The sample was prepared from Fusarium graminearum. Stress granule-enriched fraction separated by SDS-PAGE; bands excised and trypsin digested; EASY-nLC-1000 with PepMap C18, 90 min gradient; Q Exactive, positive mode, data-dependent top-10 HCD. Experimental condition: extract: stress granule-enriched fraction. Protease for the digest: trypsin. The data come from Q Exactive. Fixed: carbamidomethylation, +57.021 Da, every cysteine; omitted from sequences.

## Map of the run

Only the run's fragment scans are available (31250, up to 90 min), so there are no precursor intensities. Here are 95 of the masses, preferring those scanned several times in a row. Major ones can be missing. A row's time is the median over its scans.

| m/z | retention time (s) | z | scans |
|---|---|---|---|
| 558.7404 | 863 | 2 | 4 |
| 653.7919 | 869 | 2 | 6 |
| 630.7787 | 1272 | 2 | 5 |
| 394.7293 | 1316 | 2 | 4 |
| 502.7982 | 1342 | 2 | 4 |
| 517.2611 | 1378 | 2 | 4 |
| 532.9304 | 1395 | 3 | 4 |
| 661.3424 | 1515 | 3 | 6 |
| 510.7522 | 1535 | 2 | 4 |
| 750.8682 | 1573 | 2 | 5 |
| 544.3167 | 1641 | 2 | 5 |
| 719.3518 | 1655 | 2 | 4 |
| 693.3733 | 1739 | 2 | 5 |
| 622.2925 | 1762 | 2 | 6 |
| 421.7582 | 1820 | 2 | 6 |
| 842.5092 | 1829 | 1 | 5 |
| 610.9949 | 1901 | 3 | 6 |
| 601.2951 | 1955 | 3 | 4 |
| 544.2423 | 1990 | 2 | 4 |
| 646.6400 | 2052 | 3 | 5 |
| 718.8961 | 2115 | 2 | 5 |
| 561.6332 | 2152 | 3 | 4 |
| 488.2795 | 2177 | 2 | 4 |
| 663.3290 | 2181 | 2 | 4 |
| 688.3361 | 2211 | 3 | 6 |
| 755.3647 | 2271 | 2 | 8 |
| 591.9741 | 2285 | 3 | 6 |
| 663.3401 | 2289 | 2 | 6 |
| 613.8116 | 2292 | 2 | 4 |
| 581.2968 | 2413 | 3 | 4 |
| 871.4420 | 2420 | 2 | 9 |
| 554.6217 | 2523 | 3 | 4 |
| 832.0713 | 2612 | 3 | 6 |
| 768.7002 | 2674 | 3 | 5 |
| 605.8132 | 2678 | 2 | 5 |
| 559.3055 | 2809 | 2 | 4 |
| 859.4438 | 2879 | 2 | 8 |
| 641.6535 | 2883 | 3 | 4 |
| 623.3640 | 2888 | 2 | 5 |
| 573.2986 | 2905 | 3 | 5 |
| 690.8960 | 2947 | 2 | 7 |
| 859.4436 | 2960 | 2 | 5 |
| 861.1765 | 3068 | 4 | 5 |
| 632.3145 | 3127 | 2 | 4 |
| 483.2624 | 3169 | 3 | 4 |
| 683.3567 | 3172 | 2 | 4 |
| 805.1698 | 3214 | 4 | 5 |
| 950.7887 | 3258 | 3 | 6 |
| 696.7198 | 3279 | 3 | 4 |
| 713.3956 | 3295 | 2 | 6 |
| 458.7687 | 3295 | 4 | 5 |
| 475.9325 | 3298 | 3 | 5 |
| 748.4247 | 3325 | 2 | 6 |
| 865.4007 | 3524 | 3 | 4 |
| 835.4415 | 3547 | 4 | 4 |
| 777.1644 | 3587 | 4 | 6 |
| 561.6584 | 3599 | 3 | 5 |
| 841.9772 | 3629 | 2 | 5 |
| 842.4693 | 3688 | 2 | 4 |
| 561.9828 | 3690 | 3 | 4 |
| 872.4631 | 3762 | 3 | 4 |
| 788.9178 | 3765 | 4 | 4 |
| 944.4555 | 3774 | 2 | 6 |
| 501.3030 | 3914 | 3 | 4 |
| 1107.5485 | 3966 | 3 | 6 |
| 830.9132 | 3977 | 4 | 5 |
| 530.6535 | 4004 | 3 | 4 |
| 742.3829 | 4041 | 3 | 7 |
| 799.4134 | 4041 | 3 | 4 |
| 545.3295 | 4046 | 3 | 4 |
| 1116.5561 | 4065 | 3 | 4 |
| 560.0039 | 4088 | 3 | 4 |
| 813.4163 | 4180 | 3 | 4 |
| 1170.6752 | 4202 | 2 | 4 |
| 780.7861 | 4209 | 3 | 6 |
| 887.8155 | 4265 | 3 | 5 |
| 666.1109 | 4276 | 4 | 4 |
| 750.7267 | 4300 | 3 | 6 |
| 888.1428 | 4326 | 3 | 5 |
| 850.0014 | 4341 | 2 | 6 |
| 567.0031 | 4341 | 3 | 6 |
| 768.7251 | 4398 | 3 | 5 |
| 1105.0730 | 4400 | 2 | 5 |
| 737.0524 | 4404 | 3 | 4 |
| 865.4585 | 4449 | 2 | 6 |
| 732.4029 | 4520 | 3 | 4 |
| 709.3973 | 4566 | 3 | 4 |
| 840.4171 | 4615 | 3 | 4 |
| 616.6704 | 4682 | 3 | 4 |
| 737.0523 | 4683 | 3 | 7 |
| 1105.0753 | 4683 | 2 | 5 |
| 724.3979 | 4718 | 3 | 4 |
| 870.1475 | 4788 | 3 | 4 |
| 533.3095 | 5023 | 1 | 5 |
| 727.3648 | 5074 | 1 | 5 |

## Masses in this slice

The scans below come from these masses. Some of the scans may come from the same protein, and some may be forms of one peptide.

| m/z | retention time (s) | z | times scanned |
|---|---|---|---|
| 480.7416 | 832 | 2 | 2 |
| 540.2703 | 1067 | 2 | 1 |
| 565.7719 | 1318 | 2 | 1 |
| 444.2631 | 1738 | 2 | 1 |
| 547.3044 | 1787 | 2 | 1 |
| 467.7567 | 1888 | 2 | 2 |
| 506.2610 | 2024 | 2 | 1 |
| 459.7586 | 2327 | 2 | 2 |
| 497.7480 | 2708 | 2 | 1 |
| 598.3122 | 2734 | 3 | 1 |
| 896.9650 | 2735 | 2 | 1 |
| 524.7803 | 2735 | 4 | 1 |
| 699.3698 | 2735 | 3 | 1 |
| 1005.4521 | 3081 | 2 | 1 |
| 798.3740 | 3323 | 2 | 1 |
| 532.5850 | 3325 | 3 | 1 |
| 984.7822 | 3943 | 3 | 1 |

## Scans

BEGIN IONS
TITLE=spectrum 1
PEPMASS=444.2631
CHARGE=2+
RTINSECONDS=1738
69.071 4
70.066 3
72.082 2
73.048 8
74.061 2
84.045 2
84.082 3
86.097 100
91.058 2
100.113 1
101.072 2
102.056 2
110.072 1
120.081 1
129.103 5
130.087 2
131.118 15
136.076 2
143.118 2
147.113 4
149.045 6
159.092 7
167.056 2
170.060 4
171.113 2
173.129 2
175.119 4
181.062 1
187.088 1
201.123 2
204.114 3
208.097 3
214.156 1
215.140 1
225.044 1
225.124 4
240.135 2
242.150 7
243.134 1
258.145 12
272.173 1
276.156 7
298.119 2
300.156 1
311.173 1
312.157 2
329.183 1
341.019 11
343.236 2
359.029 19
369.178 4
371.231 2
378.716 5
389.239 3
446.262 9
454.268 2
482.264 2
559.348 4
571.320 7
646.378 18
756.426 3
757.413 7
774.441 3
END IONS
Suggested sequence: IQSLGLEK - 0.99
Source protein: Uroporphyrinogen decarboxylase (FUG_LOCUS580641, A0A2H3FUA0, Gibberella zeae)
Fragment matches:
imm E-H2O	84.045
imm K-NH3	84.082
imm L/I	86.097
imm Q	101.072
imm E	102.056
y1-H2O	129.103
y1-NH3	130.087
int. LG-CO	143.118
y1	147.113
int. LG	171.113
int. SL-CO	173.129
int. SL	201.123
a2	214.156
int. LE-CO	215.140
b2-NH3	225.124
b2	242.150
int. LE	243.134
y2-H2O	258.145
y2	276.156
int. GLE	300.156
b3-H2O	311.173
b3-NH3	312.157
b3	329.183
y3-H2O	371.231
y7-H2O^2	378.716
y3	389.239
y4	446.262
b5-NH3	482.264
y5	559.348
y6	646.378
y7-H2O	756.426
y7-NH3	757.413
y7	774.441

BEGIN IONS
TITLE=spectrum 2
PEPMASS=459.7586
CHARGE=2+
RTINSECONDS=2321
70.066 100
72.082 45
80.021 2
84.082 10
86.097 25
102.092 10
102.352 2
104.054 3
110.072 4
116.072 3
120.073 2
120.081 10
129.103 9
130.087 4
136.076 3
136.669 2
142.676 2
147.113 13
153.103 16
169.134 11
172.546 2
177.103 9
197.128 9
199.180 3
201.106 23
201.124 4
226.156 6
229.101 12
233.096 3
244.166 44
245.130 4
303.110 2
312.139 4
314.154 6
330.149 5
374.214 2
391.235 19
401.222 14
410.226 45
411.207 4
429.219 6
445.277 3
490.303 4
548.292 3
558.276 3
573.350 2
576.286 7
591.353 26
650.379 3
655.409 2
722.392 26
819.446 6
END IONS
Suggested sequence: VPMTVFPK - 0.99
Source protein: Uroporphyrinogen decarboxylase (FUG_LOCUS580641, A0A2H3FUA0, Gibberella zeae)
Fragment matches:
imm P	70.066
imm V	72.082
imm K-NH3	84.082
imm M	104.054
imm F	120.081
y1-H2O	129.103
y1-NH3	130.087
y1	147.113
a2	169.134
b2	197.128
int. PM-CO	201.106
int. TV	201.124
y2-H2O	226.156
int. PM	229.101
int. MT	233.096
y2	244.166
int. FP	245.130
int. PMT-H2O	312.139
int. PMT	330.149
y3	391.235
y7-H2O^2	401.222
y7^2	410.226
b4-H2O	411.207
b4	429.219
y4	490.303
int. PMTVF	576.286
y5	591.353
y6	722.392
y7	819.446

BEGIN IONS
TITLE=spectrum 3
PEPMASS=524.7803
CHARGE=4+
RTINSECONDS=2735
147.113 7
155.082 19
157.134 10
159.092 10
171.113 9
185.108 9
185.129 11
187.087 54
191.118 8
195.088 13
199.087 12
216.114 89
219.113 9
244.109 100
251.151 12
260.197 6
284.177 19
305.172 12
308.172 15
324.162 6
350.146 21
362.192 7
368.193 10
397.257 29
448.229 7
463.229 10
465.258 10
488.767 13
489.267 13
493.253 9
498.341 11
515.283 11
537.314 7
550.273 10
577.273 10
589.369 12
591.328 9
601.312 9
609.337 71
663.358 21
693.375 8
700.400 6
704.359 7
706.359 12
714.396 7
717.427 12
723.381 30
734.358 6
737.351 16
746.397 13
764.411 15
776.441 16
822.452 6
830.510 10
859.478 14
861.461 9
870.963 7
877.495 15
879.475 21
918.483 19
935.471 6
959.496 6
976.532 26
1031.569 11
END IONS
Suggested sequence: GWIANLGHGITPGVNPDHLK - 0.90
Source protein: Uroporphyrinogen decarboxylase (FUG_LOCUS580641, A0A2H3FUA0, Gibberella zeae)
Fragment matches:
y1	147.113
int. PG	155.082
int. IA-CO	157.134
imm W	159.092
int. LG	171.113
int. IA	185.129
int. GH	195.088
a2	216.114
b2	244.109
int. HL	251.151
y2	260.197
y5^2	305.172
int. LGH	308.172
int. PDH	350.146
y6^2	362.192
int. PGVN	368.193
y3	397.257
int. PDHL	463.229
y9^2	488.767
y9^2 13C	489.267
y5-H2O	591.328
y5	609.337
y6-NH3	706.359
y6	723.381
y7	822.452
y8-H2O	861.461
y8	879.475
y18-NH3^2	918.483
y9-NH3	959.496
y9	976.532

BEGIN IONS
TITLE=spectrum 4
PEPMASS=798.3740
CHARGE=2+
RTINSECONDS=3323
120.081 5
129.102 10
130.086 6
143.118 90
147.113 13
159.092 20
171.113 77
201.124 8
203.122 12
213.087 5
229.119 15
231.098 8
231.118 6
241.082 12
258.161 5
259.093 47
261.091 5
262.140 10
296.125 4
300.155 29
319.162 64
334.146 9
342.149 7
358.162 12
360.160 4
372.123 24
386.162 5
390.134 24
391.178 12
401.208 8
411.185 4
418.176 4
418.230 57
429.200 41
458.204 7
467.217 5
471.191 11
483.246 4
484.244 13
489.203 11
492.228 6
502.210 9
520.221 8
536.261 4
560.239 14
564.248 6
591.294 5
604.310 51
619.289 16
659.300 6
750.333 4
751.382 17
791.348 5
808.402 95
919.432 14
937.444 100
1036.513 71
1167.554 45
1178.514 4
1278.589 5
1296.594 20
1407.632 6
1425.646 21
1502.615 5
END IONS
Suggested sequence: AVEEMVEGFWVGDK - 0.99
Source protein: Uroporphyrinogen decarboxylase (FUG_LOCUS580641, A0A2H3FUA0, Gibberella zeae)
Fragment matches:
imm F	120.081
y1-H2O	129.102
y1-NH3	130.086
a2	143.118
y1	147.113
imm W	159.092
b2	171.113
int. VE-CO	201.124
int. MV-CO	203.122
int. VE	229.119
int. EE-CO	231.098
int. MV	231.118
int. EE-H2O	241.082
int. EE	259.093
int. EM	261.091
y2	262.140
b3	300.155
y3	319.162
int. EMV-H2O	342.149
int. VEE	358.162
int. EMV	360.160
int. EEM-H2O	372.123
int. EEM	390.134
int. GFW	391.178
y4-NH3	401.208
b4-H2O	411.185
y4	418.230
b4	429.200
int. WVGD	458.204
int. VEEM	489.203
int. EGFW	520.221
b5	560.239
y5	604.310
y6	751.382
y7	808.402
y8-H2O	919.432
y8	937.444
y9	1036.513
y10	1167.554
b10	1178.514
y11-H2O	1278.589
y11	1296.594
y12-H2O	1407.632
y12	1425.646

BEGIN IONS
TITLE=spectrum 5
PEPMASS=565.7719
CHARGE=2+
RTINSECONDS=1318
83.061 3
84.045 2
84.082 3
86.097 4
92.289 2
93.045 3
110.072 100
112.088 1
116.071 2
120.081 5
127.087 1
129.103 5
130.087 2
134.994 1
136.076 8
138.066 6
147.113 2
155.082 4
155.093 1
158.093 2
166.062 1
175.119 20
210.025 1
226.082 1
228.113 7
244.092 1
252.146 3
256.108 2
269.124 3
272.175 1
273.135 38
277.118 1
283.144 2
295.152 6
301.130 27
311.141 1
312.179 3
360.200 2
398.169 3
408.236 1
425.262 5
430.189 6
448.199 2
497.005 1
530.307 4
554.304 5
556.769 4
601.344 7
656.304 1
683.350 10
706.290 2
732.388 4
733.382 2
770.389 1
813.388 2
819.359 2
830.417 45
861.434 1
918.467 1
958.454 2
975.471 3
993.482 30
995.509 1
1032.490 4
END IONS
Suggested sequence: HYFEEIHR - 0.99
Source protein: Uroporphyrinogen decarboxylase (FUG_LOCUS580641, A0A2H3FUA0, Gibberella zeae)
Fragment matches:
imm E-H2O	84.045
imm L/I	86.097
imm H	110.072
imm R-NH3	112.088
imm F	120.081
imm Y	136.076
y1-NH3	158.093
y1	175.119
a2	273.135
int. FE	277.118
int. YF-CO	283.144
y2-NH3	295.152
b2	301.130
int. YF	311.141
y2	312.179
y3-NH3	408.236
y3	425.262
b3-H2O	430.189
b3	448.199
y4	554.304
prec-H2O^2	556.769
y5	683.350
b5	706.290
y6-NH3	813.388
y6	830.417
y7-H2O	975.471
y7	993.482

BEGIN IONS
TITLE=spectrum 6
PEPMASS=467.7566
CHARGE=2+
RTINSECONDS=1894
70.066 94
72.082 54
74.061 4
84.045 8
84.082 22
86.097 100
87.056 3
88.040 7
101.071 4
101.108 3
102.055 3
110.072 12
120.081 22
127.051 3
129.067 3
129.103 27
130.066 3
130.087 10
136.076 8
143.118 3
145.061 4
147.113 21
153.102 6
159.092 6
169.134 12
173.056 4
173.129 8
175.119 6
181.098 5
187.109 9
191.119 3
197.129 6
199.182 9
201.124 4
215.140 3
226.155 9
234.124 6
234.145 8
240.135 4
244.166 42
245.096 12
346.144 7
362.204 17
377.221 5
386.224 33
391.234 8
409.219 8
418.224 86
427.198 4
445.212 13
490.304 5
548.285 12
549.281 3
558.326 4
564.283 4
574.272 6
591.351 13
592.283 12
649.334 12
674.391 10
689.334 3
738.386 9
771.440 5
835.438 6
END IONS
Compared with scan 2, this peptide measures about 16.00 Da heavier. Shared peaks include that scan's b2, y1, y2, y3, y4 and y5. Shifted by that mass, divided by the ion's charge: scan 2's b4 to 445.212, y6 to 738.386, y7 to 835.438, y7^2 to 418.224.
Suggested sequence: VPM(+15.99)TVFPK - 0.99
Source protein: Uroporphyrinogen decarboxylase (FUG_LOCUS580641, A0A2H3FUA0, Gibberella zeae)
Fragment matches:
imm P	70.066
imm V	72.082
imm T	74.061
imm K-NH3	84.082
imm K	101.108
imm F	120.081
y1-H2O	129.103
y1-NH3	130.087
y1	147.113
a2	169.134
int. TV-CO	173.129
b2	197.129
int. TV	201.124
y2-H2O	226.155
y2	244.166
int. PM(+15.99)	245.096
int. PM(+15.99)T	346.144
y7-CH4SO^2	386.224
y3	391.234
y7-H2O^2	409.219
y7^2	418.224
b4-H2O	427.198
b4	445.212
y4	490.304
y5	591.351
int. PM(+15.99)TVF	592.283
y6-CH4SO	674.391
int. PM(+15.99)TVFP	689.334
y6	738.386
y7-CH4SO	771.440
y7	835.438

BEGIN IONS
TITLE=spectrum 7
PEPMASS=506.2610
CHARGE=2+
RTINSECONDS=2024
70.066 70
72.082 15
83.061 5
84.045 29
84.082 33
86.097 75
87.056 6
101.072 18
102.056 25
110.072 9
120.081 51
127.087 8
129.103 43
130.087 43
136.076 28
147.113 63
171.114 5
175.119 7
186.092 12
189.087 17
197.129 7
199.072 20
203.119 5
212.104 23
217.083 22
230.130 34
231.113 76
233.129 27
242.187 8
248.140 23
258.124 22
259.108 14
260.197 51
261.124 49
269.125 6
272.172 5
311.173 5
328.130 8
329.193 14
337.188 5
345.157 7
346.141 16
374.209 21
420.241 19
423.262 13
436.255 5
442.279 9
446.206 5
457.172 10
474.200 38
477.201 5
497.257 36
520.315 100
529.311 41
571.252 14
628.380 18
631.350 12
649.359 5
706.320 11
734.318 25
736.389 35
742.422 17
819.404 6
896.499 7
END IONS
Suggested sequence: QFSEPYLK - 0.99
Source protein: Uroporphyrinogen decarboxylase (FUG_LOCUS580641, A0A2H3FUA0, Gibberella zeae)
Fragment matches:
imm P	70.066
imm E-H2O	84.045
imm K-NH3	84.082
imm L/I	86.097
a1	101.072
imm E	102.056
imm F	120.081
y1-H2O	129.103
y1-NH3	130.087
imm Y	136.076
y1	147.113
int. SE-CO	189.087
int. SE-H2O	199.072
int. SE	217.083
int. PY-CO	233.129
y2-H2O	242.187
a2	248.140
b2-H2O	258.124
b2-NH3	259.108
y2	260.197
int. PY	261.124
b3-H2O	345.157
b3-NH3	346.141
int. PYL	374.209
y3	423.262
b4-H2O	474.200
int. SEPY	477.201
prec-H2O^2	497.257
y4	520.315
b5-H2O	571.252
y5-H2O	631.350
y5	649.359
b6-H2O	734.318
y6	736.389

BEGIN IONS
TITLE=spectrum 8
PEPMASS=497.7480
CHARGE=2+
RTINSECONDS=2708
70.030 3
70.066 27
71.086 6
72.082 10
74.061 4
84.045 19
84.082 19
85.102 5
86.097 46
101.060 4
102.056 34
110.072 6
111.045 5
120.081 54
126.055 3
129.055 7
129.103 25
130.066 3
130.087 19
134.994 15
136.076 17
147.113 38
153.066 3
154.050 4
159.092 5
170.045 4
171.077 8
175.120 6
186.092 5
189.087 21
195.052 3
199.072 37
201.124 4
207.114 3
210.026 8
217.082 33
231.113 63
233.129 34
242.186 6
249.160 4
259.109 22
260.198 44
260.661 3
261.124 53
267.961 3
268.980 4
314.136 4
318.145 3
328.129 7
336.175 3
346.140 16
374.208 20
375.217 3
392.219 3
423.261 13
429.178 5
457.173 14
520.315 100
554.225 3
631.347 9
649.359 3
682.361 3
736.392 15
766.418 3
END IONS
Compared with scan 7, this peptide measures about 17.03 Da lighter. The peaks in common include that scan's y1, y2, y3, y4, y5 and y6.
Suggested sequence: (-17.03)-QFSEPYLK - 0.99
Source protein: Uroporphyrinogen decarboxylase (FUG_LOCUS580641, A0A2H3FUA0, Gibberella zeae)
Fragment matches:
imm P	70.066
a1	84.045
imm K-NH3	84.082
imm L/I	86.097
imm E	102.056
imm F	120.081
y1-H2O	129.103
y1-NH3	130.087
imm Y	136.076
y1	147.113
int. SE-CO	189.087
int. SE-H2O	199.072
int. SE	217.082
a2	231.113
int. PY-CO	233.129
y2-H2O	242.186
b2	259.109
y2	260.198
y4^2	260.661
int. PY	261.124
int. SEP	314.136
a3	318.145
b3-H2O	328.129
b3	346.140
int. PYL	374.208
y3	423.261
b4-H2O	457.173
y4	520.315
b5-H2O	554.225
y5-H2O	631.347
y5	649.359
y6	736.392

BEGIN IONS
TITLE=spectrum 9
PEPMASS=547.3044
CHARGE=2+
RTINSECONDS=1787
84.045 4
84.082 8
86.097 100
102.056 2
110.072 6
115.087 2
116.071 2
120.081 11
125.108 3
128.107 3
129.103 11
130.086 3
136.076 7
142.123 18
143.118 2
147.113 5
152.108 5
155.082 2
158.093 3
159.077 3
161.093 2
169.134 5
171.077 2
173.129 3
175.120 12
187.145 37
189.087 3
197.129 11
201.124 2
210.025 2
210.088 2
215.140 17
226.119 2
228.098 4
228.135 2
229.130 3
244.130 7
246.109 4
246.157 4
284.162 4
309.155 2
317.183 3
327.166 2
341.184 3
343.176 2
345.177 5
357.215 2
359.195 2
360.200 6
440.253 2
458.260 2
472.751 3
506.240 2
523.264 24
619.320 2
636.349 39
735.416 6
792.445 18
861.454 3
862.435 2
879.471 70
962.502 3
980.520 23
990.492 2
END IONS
Suggested sequence: ITSGVLYNAR - 0.99
Source protein: alcohol O-acetyltransferase (FUG_LOCUS104014, A0A4U9F1W8, Gibberella zeae)
Fragment matches:
imm L/I	86.097
imm Y	136.076
y1-NH3	158.093
int. TS-CO	161.093
int. TS-H2O	171.077
y1	175.120
a2	187.145
int. TS	189.087
b2-H2O	197.129
b2	215.140
int. SGV-H2O	226.119
int. TSG-H2O	228.098
y2-NH3	229.130
int. SGV	244.130
int. TSG	246.109
y2	246.157
b3-H2O	284.162
b4-H2O	341.184
y3-NH3	343.176
int. TSGV	345.177
int. SGVL	357.215
b4	359.195
y3	360.200
b5-H2O	440.253
b5	458.260
y4-NH3	506.240
y4	523.264
y5-NH3	619.320
y5	636.349
y6	735.416
y7	792.445
y8-H2O	861.454
y8	879.471
y9-H2O	962.502
y9	980.520

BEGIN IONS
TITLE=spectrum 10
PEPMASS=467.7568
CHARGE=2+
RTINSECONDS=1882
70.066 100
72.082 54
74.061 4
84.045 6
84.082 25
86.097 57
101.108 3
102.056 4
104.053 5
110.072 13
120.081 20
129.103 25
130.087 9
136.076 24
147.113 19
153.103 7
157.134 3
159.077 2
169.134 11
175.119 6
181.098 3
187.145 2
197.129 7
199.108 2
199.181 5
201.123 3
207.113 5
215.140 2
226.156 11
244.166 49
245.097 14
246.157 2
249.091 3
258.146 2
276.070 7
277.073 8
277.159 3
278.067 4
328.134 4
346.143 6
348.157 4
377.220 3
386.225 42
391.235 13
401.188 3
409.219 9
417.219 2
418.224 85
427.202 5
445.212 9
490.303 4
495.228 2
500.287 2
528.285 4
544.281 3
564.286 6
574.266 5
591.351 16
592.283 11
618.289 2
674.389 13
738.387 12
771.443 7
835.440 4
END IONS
Same precursor as scan 6 and at about the same time. Shared peaks include scan 6's y1, y2, y3, y4, y5, y6, y7 and y7^2.
Suggested sequence: VPM(+15.99)TVFPK - 0.99
Source protein: Uroporphyrinogen decarboxylase (FUG_LOCUS580641, A0A2H3FUA0, Gibberella zeae)
Fragment matches:
imm P	70.066
imm V	72.082
imm T	74.061
imm K-NH3	84.082
imm K	101.108
imm M	104.053
imm F	120.081
y1-H2O	129.103
y1-NH3	130.087
y1	147.113
a2	169.134
b2	197.129
int. TV	201.123
y2-H2O	226.156
y2	244.166
int. PM(+15.99)	245.097
int. M(+15.99)T	249.091
int. PM(+15.99)T-H2O	328.134
int. PM(+15.99)T	346.143
int. M(+15.99)TV	348.157
y7-CH4SO^2	386.225
y3	391.235
y7-H2O^2	409.219
a4	417.219
y7^2	418.224
b4-H2O	427.202
b4	445.212
y4	490.303
int. M(+15.99)TVF	495.228
b5	544.281
y5	591.351
int. PM(+15.99)TVF	592.283
y6-CH4SO	674.389
y6	738.387
y7-CH4SO	771.443
y7	835.440

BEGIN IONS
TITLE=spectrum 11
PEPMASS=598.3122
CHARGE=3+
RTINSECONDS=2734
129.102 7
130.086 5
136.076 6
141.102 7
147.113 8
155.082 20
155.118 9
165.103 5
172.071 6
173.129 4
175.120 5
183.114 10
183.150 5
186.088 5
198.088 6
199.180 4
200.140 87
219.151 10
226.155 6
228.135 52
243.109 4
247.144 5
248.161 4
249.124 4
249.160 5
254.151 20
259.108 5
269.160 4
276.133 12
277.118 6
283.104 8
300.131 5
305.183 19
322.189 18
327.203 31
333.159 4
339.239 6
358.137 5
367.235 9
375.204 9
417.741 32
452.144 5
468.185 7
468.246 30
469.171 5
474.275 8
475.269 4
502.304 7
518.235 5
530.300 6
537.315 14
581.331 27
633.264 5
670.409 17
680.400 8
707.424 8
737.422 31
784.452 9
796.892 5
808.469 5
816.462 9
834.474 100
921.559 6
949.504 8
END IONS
Suggested sequence: NIVFQGNADPGVLYGTK - 0.99
Source protein: Uroporphyrinogen decarboxylase (FUG_LOCUS580641, A0A2H3FUA0, Gibberella zeae)
Fragment matches:
y1-H2O	129.102
y1-NH3	130.086
imm Y	136.076
y1	147.113
int. PG	155.082
int. GN	172.071
int. QG	186.088
a2	200.140
int. VF-CO	219.151
b2	228.135
int. GNA	243.109
int. VF	247.144
y2	248.161
int. PGV	254.151
int. FQ	276.133
int. QGN	300.131
y3	305.183
b3	327.203
int. FQG	333.159
int. GNAD	358.137
int. PGVL	367.235
int. VFQ	375.204
y8^2	417.741
y4	468.246
b4	474.275
int. PGVLY	530.300
y5	581.331
y6	680.400
y7	737.422
y8-H2O	816.462
y8	834.474
y9	949.504

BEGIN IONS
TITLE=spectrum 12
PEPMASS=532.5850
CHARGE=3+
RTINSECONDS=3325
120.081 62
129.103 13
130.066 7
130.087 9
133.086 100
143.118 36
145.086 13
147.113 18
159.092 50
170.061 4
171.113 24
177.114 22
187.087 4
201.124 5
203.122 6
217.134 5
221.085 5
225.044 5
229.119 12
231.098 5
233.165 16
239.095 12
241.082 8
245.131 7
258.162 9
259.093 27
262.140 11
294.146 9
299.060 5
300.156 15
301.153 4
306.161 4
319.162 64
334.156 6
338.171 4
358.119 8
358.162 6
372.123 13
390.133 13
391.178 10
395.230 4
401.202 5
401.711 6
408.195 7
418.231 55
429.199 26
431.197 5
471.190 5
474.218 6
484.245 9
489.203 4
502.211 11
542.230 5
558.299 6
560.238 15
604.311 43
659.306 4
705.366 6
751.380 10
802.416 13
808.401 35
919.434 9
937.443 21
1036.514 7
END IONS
Same neutral mass as scan 4, in a different charge state and at about the same time. Shared peaks include that scan's y2, y3, y4, y5, y6, y7, y8 and y9.
Suggested sequence: AVEEMVEGFWVGDK - 0.99
Source protein: Uroporphyrinogen decarboxylase (FUG_LOCUS580641, A0A2H3FUA0, Gibberella zeae)
Fragment matches:
imm F	120.081
y1-H2O	129.103
y1-NH3	130.087
a2	143.118
y1	147.113
imm W	159.092
b2	171.113
int. VE-CO	201.124
int. VE	229.119
int. EE-CO	231.098
int. EE-H2O	241.082
int. EE	259.093
y2	262.140
y5-NH3^2	294.146
b3	300.156
y3-H2O	301.153
int. FW-CO	306.161
y3	319.162
int. FW	334.156
int. VEE	358.162
int. EEM-H2O	372.123
int. EEM	390.133
int. GFW	391.178
y4-NH3	401.202
y4	418.231
b4	429.199
int. VEEM	489.203
b5-H2O	542.230
b5	560.238
y5	604.311
b6	659.306
y6	751.380
y7	808.401
y8-H2O	919.434
y8	937.443
y9	1036.514

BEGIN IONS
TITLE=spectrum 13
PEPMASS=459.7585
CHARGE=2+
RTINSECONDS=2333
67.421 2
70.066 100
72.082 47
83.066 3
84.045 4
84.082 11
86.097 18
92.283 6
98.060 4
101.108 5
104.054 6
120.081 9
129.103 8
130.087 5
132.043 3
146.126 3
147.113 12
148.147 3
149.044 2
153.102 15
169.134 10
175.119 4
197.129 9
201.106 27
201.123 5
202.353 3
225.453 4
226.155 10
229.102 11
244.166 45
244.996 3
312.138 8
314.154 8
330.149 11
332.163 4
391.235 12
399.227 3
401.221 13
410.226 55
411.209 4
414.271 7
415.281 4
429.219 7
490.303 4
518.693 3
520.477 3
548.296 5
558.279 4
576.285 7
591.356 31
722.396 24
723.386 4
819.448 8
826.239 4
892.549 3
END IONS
The same precursor as scan 2 and at about the same time. The peaks in common include scan 2's y1, y2, y3, y4, y5, y6, y7 and y7^2.
Suggested sequence: VPMTVFPK - 0.99
Source protein: Uroporphyrinogen decarboxylase (FUG_LOCUS580641, A0A2H3FUA0, Gibberella zeae)
Fragment matches:
imm P	70.066
imm V	72.082
imm K-NH3	84.082
imm K	101.108
imm M	104.054
imm F	120.081
y1-H2O	129.103
y1-NH3	130.087
y1	147.113
a2	169.134
b2	197.129
int. PM-CO	201.106
int. TV	201.123
y2-H2O	226.155
int. PM	229.102
y2	244.166
int. PMT-H2O	312.138
int. MTV-H2O	314.154
int. PMT	330.149
int. MTV	332.163
y3	391.235
y7-H2O^2	401.221
y7^2	410.226
b4-H2O	411.209
b4	429.219
y4	490.303
int. PMTVF	576.285
y5	591.356
y6	722.396
y7	819.448

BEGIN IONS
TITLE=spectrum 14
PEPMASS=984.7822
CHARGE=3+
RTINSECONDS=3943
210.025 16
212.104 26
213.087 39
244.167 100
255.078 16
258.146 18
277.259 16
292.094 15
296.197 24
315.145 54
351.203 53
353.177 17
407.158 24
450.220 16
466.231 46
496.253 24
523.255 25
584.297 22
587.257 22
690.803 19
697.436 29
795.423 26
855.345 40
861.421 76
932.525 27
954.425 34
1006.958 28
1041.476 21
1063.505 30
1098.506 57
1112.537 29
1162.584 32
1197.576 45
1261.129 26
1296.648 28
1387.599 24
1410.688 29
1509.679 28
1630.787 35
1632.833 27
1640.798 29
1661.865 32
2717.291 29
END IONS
Suggested sequence: GAWYALDSACNLGYNVVGMDWLHDPK - 0.90
Source protein: Uroporphyrinogen decarboxylase (FUG_LOCUS580641, A0A2H3FUA0, Gibberella zeae)
Fragment matches:
y2	244.167
b3	315.145
y4	496.253
y6	795.423
y8	1041.476
y9	1098.506
y10	1197.576
y11	1296.648
y12	1410.688
y14	1630.787

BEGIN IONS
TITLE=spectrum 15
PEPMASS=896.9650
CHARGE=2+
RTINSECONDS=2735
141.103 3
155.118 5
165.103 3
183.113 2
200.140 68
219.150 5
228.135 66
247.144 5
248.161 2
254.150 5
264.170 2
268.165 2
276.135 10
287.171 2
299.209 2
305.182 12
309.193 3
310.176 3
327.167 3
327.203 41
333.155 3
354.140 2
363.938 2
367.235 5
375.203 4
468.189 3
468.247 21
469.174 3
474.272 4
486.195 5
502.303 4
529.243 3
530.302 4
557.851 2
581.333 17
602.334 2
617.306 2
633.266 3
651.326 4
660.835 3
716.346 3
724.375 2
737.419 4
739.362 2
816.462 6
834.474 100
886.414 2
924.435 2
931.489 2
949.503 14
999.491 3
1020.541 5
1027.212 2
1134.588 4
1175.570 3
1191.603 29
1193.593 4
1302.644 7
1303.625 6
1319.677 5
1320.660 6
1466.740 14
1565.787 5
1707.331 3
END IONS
The same neutral mass as scan 11, at another charge and at about the same time. Shared peaks include scan 11's b4, y2, y3, y4, y5, y7, y8 and y9.
Suggested sequence: NIVFQGNADPGVLYGTK - 0.99
Source protein: Uroporphyrinogen decarboxylase (FUG_LOCUS580641, A0A2H3FUA0, Gibberella zeae)
Fragment matches:
a2	200.140
int. VF-CO	219.150
b2	228.135
int. VF	247.144
y2	248.161
int. PGV	254.150
int. FQ	276.135
y3-H2O	287.171
a3	299.209
y3	305.182
b3-H2O	309.193
b3-NH3	310.176
b3	327.203
int. FQG	333.155
int. PGVL	367.235
int. VFQ	375.203
y4	468.247
b4	474.272
int. PGVLY	530.302
y5	581.333
b5	602.334
y13-H2O^2	651.326
y7	737.419
y8-H2O	816.462
y8	834.474
y9-H2O	931.489
y9	949.503
y10	1020.541
y11	1134.588
y12	1191.603
y13-NH3	1302.644
y13	1319.677
y14	1466.740
y15	1565.787

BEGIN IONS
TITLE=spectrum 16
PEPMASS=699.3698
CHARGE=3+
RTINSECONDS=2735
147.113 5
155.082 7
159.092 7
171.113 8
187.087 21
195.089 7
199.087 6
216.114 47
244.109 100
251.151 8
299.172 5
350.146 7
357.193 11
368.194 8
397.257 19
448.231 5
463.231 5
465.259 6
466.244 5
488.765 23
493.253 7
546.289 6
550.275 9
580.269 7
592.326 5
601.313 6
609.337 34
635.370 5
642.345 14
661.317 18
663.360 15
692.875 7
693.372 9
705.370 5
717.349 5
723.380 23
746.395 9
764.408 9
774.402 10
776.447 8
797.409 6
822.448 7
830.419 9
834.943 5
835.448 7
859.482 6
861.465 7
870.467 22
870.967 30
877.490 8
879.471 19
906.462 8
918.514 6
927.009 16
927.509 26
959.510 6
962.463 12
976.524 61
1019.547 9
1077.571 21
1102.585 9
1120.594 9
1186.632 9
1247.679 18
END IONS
The same neutral mass as scan 3, in a different charge state and at about the same time. The peaks in common include scan 3's y1, y3, y5, y6, y7, y8, y9 and y9^2.
Suggested sequence: GWIANLGHGITPGVNPDHLK - 0.99
Source protein: Uroporphyrinogen decarboxylase (FUG_LOCUS580641, A0A2H3FUA0, Gibberella zeae)
Fragment matches:
y1	147.113
int. PG	155.082
imm W	159.092
int. LG	171.113
int. GH	195.089
a2	216.114
b2	244.109
int. HL	251.151
int. IAN	299.172
int. PDH	350.146
b3	357.193
int. PGVN	368.194
y3	397.257
int. PDHL	463.231
y9^2	488.765
y5	609.337
y13^2	692.875
prec-H2O^3	693.372
y6-H2O	705.370
y6	723.380
y7	822.448
y16^2	834.943
y16^2 13C	835.448
y8-H2O	861.465
y17^2	870.467
y17^2 13C	870.967
y8	879.471
b9	906.462
y18^2	927.009
y18^2 13C	927.509
y9	976.524
b10	1019.547
y10	1077.571
b11-H2O	1102.585
b11	1120.594
y12	1247.679

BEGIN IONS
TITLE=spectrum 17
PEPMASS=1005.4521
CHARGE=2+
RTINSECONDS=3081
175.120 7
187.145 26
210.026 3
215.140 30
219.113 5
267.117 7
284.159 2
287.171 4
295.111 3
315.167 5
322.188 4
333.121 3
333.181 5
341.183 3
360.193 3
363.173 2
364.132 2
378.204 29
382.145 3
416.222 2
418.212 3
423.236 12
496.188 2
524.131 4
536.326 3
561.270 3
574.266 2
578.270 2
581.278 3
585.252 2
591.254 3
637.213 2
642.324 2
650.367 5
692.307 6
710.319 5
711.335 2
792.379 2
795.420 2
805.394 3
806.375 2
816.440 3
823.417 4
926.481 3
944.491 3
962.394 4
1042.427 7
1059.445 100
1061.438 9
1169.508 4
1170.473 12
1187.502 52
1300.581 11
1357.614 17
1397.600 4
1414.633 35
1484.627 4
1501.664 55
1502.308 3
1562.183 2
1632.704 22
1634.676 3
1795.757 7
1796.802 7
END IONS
Suggested sequence: unidentified

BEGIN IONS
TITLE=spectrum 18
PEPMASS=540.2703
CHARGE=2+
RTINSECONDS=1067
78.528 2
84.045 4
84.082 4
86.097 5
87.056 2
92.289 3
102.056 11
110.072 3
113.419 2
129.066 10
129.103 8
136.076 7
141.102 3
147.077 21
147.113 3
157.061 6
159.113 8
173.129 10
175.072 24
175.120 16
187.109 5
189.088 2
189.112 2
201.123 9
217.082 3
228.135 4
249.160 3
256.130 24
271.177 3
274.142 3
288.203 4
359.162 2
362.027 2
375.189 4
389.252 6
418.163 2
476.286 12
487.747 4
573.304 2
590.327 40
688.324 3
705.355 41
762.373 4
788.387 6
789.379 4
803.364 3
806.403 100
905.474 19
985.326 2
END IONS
Suggested sequence: SSVTDNSTLR - 0.99
Source protein: Glutamine amidotransferase domain-containing protein (MDCFG202_LOCUS232213, A0A8H3JLW3, Gibberella zeae)
Fragment matches:
imm L/I	86.097
imm N	87.056
a2	147.077
b2-H2O	157.061
int. SV-CO	159.113
int. VT-CO	173.129
b2	175.072
y1	175.120
int. SV	187.109
int. ST	189.088
int. VT	201.123
int. TD	217.082
b3-H2O	256.130
y2-NH3	271.177
b3	274.142
y2	288.203
b4	375.189
y3	389.252
y4	476.286
y9-H2O^2	487.747
y5-NH3	573.304
y5	590.327
y6-NH3	688.324
y6	705.355
y7-H2O	788.387
y7-NH3	789.379
y7	806.403
y8	905.474

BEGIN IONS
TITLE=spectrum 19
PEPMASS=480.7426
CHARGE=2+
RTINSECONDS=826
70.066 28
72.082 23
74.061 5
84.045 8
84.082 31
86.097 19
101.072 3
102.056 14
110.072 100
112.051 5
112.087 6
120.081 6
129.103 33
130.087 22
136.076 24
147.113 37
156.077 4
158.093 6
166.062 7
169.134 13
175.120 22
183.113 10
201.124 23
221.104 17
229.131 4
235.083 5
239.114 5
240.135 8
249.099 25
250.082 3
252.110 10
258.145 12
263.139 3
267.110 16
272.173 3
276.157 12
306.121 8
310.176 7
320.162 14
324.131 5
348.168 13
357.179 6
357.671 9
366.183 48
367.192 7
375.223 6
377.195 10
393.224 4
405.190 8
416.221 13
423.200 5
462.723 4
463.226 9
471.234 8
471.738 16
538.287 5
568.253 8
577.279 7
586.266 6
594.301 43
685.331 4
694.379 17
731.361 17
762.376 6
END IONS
Suggested sequence: EHGVYVEK - 0.99
Source protein: Glutamine amidotransferase domain-containing protein (MDCFG202_LOCUS232213, A0A8H3JLW3, Gibberella zeae)
Fragment matches:
imm V	72.082
imm E-H2O	84.045
imm K-NH3	84.082
a1	102.056
imm H	110.072
y1-H2O	129.103
y1-NH3	130.087
imm Y	136.076
y1	147.113
a2	239.114
b2-H2O	249.099
y2-H2O	258.145
int. VY	263.139
b2	267.110
y2	276.157
b3-H2O	306.121
y5-H2O^2	310.176
int. GVY	320.162
b3	324.131
y3	375.223
b4-H2O	405.190
y7^2	416.221
b4	423.200
prec-H2O^2	471.738
y4	538.287
b5-H2O	568.253
b5	586.266
b6	685.331
y6	694.379

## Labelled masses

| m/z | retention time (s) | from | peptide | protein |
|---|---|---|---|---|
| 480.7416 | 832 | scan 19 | EHGVYVEK | Glutamine amidotransferase domain-containing protein (A0A8H3JLW3) |
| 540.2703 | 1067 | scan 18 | SSVTDNSTLR | Glutamine amidotransferase domain-containing protein (A0A8H3JLW3) |
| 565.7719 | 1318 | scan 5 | HYFEEIHR | Uroporphyrinogen decarboxylase (A0A2H3FUA0) |
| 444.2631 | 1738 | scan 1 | IQSLGLEK | Uroporphyrinogen decarboxylase (A0A2H3FUA0) |
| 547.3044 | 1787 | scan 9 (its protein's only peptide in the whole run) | ITSGVLYNAR | alcohol O-acetyltransferase (A0A4U9F1W8) (rests on one peptide) |
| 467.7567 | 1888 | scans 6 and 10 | VPM(+15.99)TVFPK | Uroporphyrinogen decarboxylase (A0A2H3FUA0) |
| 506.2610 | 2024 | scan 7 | QFSEPYLK | Uroporphyrinogen decarboxylase (A0A2H3FUA0) |
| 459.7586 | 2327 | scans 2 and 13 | VPMTVFPK | Uroporphyrinogen decarboxylase (A0A2H3FUA0) |
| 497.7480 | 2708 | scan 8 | (-17.03)-QFSEPYLK | Uroporphyrinogen decarboxylase (A0A2H3FUA0) |
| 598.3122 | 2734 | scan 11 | NIVFQGNADPGVLYGTK | Uroporphyrinogen decarboxylase (A0A2H3FUA0) |
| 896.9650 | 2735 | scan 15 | NIVFQGNADPGVLYGTK | Uroporphyrinogen decarboxylase (A0A2H3FUA0) |
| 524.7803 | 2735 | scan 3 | GWIANLGHGITPGVNPDHLK | Uroporphyrinogen decarboxylase (A0A2H3FUA0) |
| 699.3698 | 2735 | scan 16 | GWIANLGHGITPGVNPDHLK | Uroporphyrinogen decarboxylase (A0A2H3FUA0) |
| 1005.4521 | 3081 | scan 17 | no label | - |
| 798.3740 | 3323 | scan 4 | AVEEMVEGFWVGDK | Uroporphyrinogen decarboxylase (A0A2H3FUA0) |
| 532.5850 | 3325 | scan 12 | AVEEMVEGFWVGDK | Uroporphyrinogen decarboxylase (A0A2H3FUA0) |
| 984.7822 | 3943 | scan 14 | GAWYALDSACNLGYNVVGMDWLHDPK | Uroporphyrinogen decarboxylase (A0A2H3FUA0) |

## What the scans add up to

- Scans 1, 2, 3, 4, 5, 6, 7, 8, 10, 11, 12, 13, 14, 15 and 16: 8 peptides of Uroporphyrinogen decarboxylase (FUG_LOCUS580641, A0A2H3FUA0, Gibberella zeae). These scans cover residues 230-237, 247-288, 298-314 and 320-361 of its 366 residues.
- Scans 18 and 19: 2 peptides of Glutamine amidotransferase domain-containing protein (MDCFG202_LOCUS232213, A0A8H3JLW3, Gibberella zeae). These scans cover residues 125-132 and 158-167 of its 284 residues.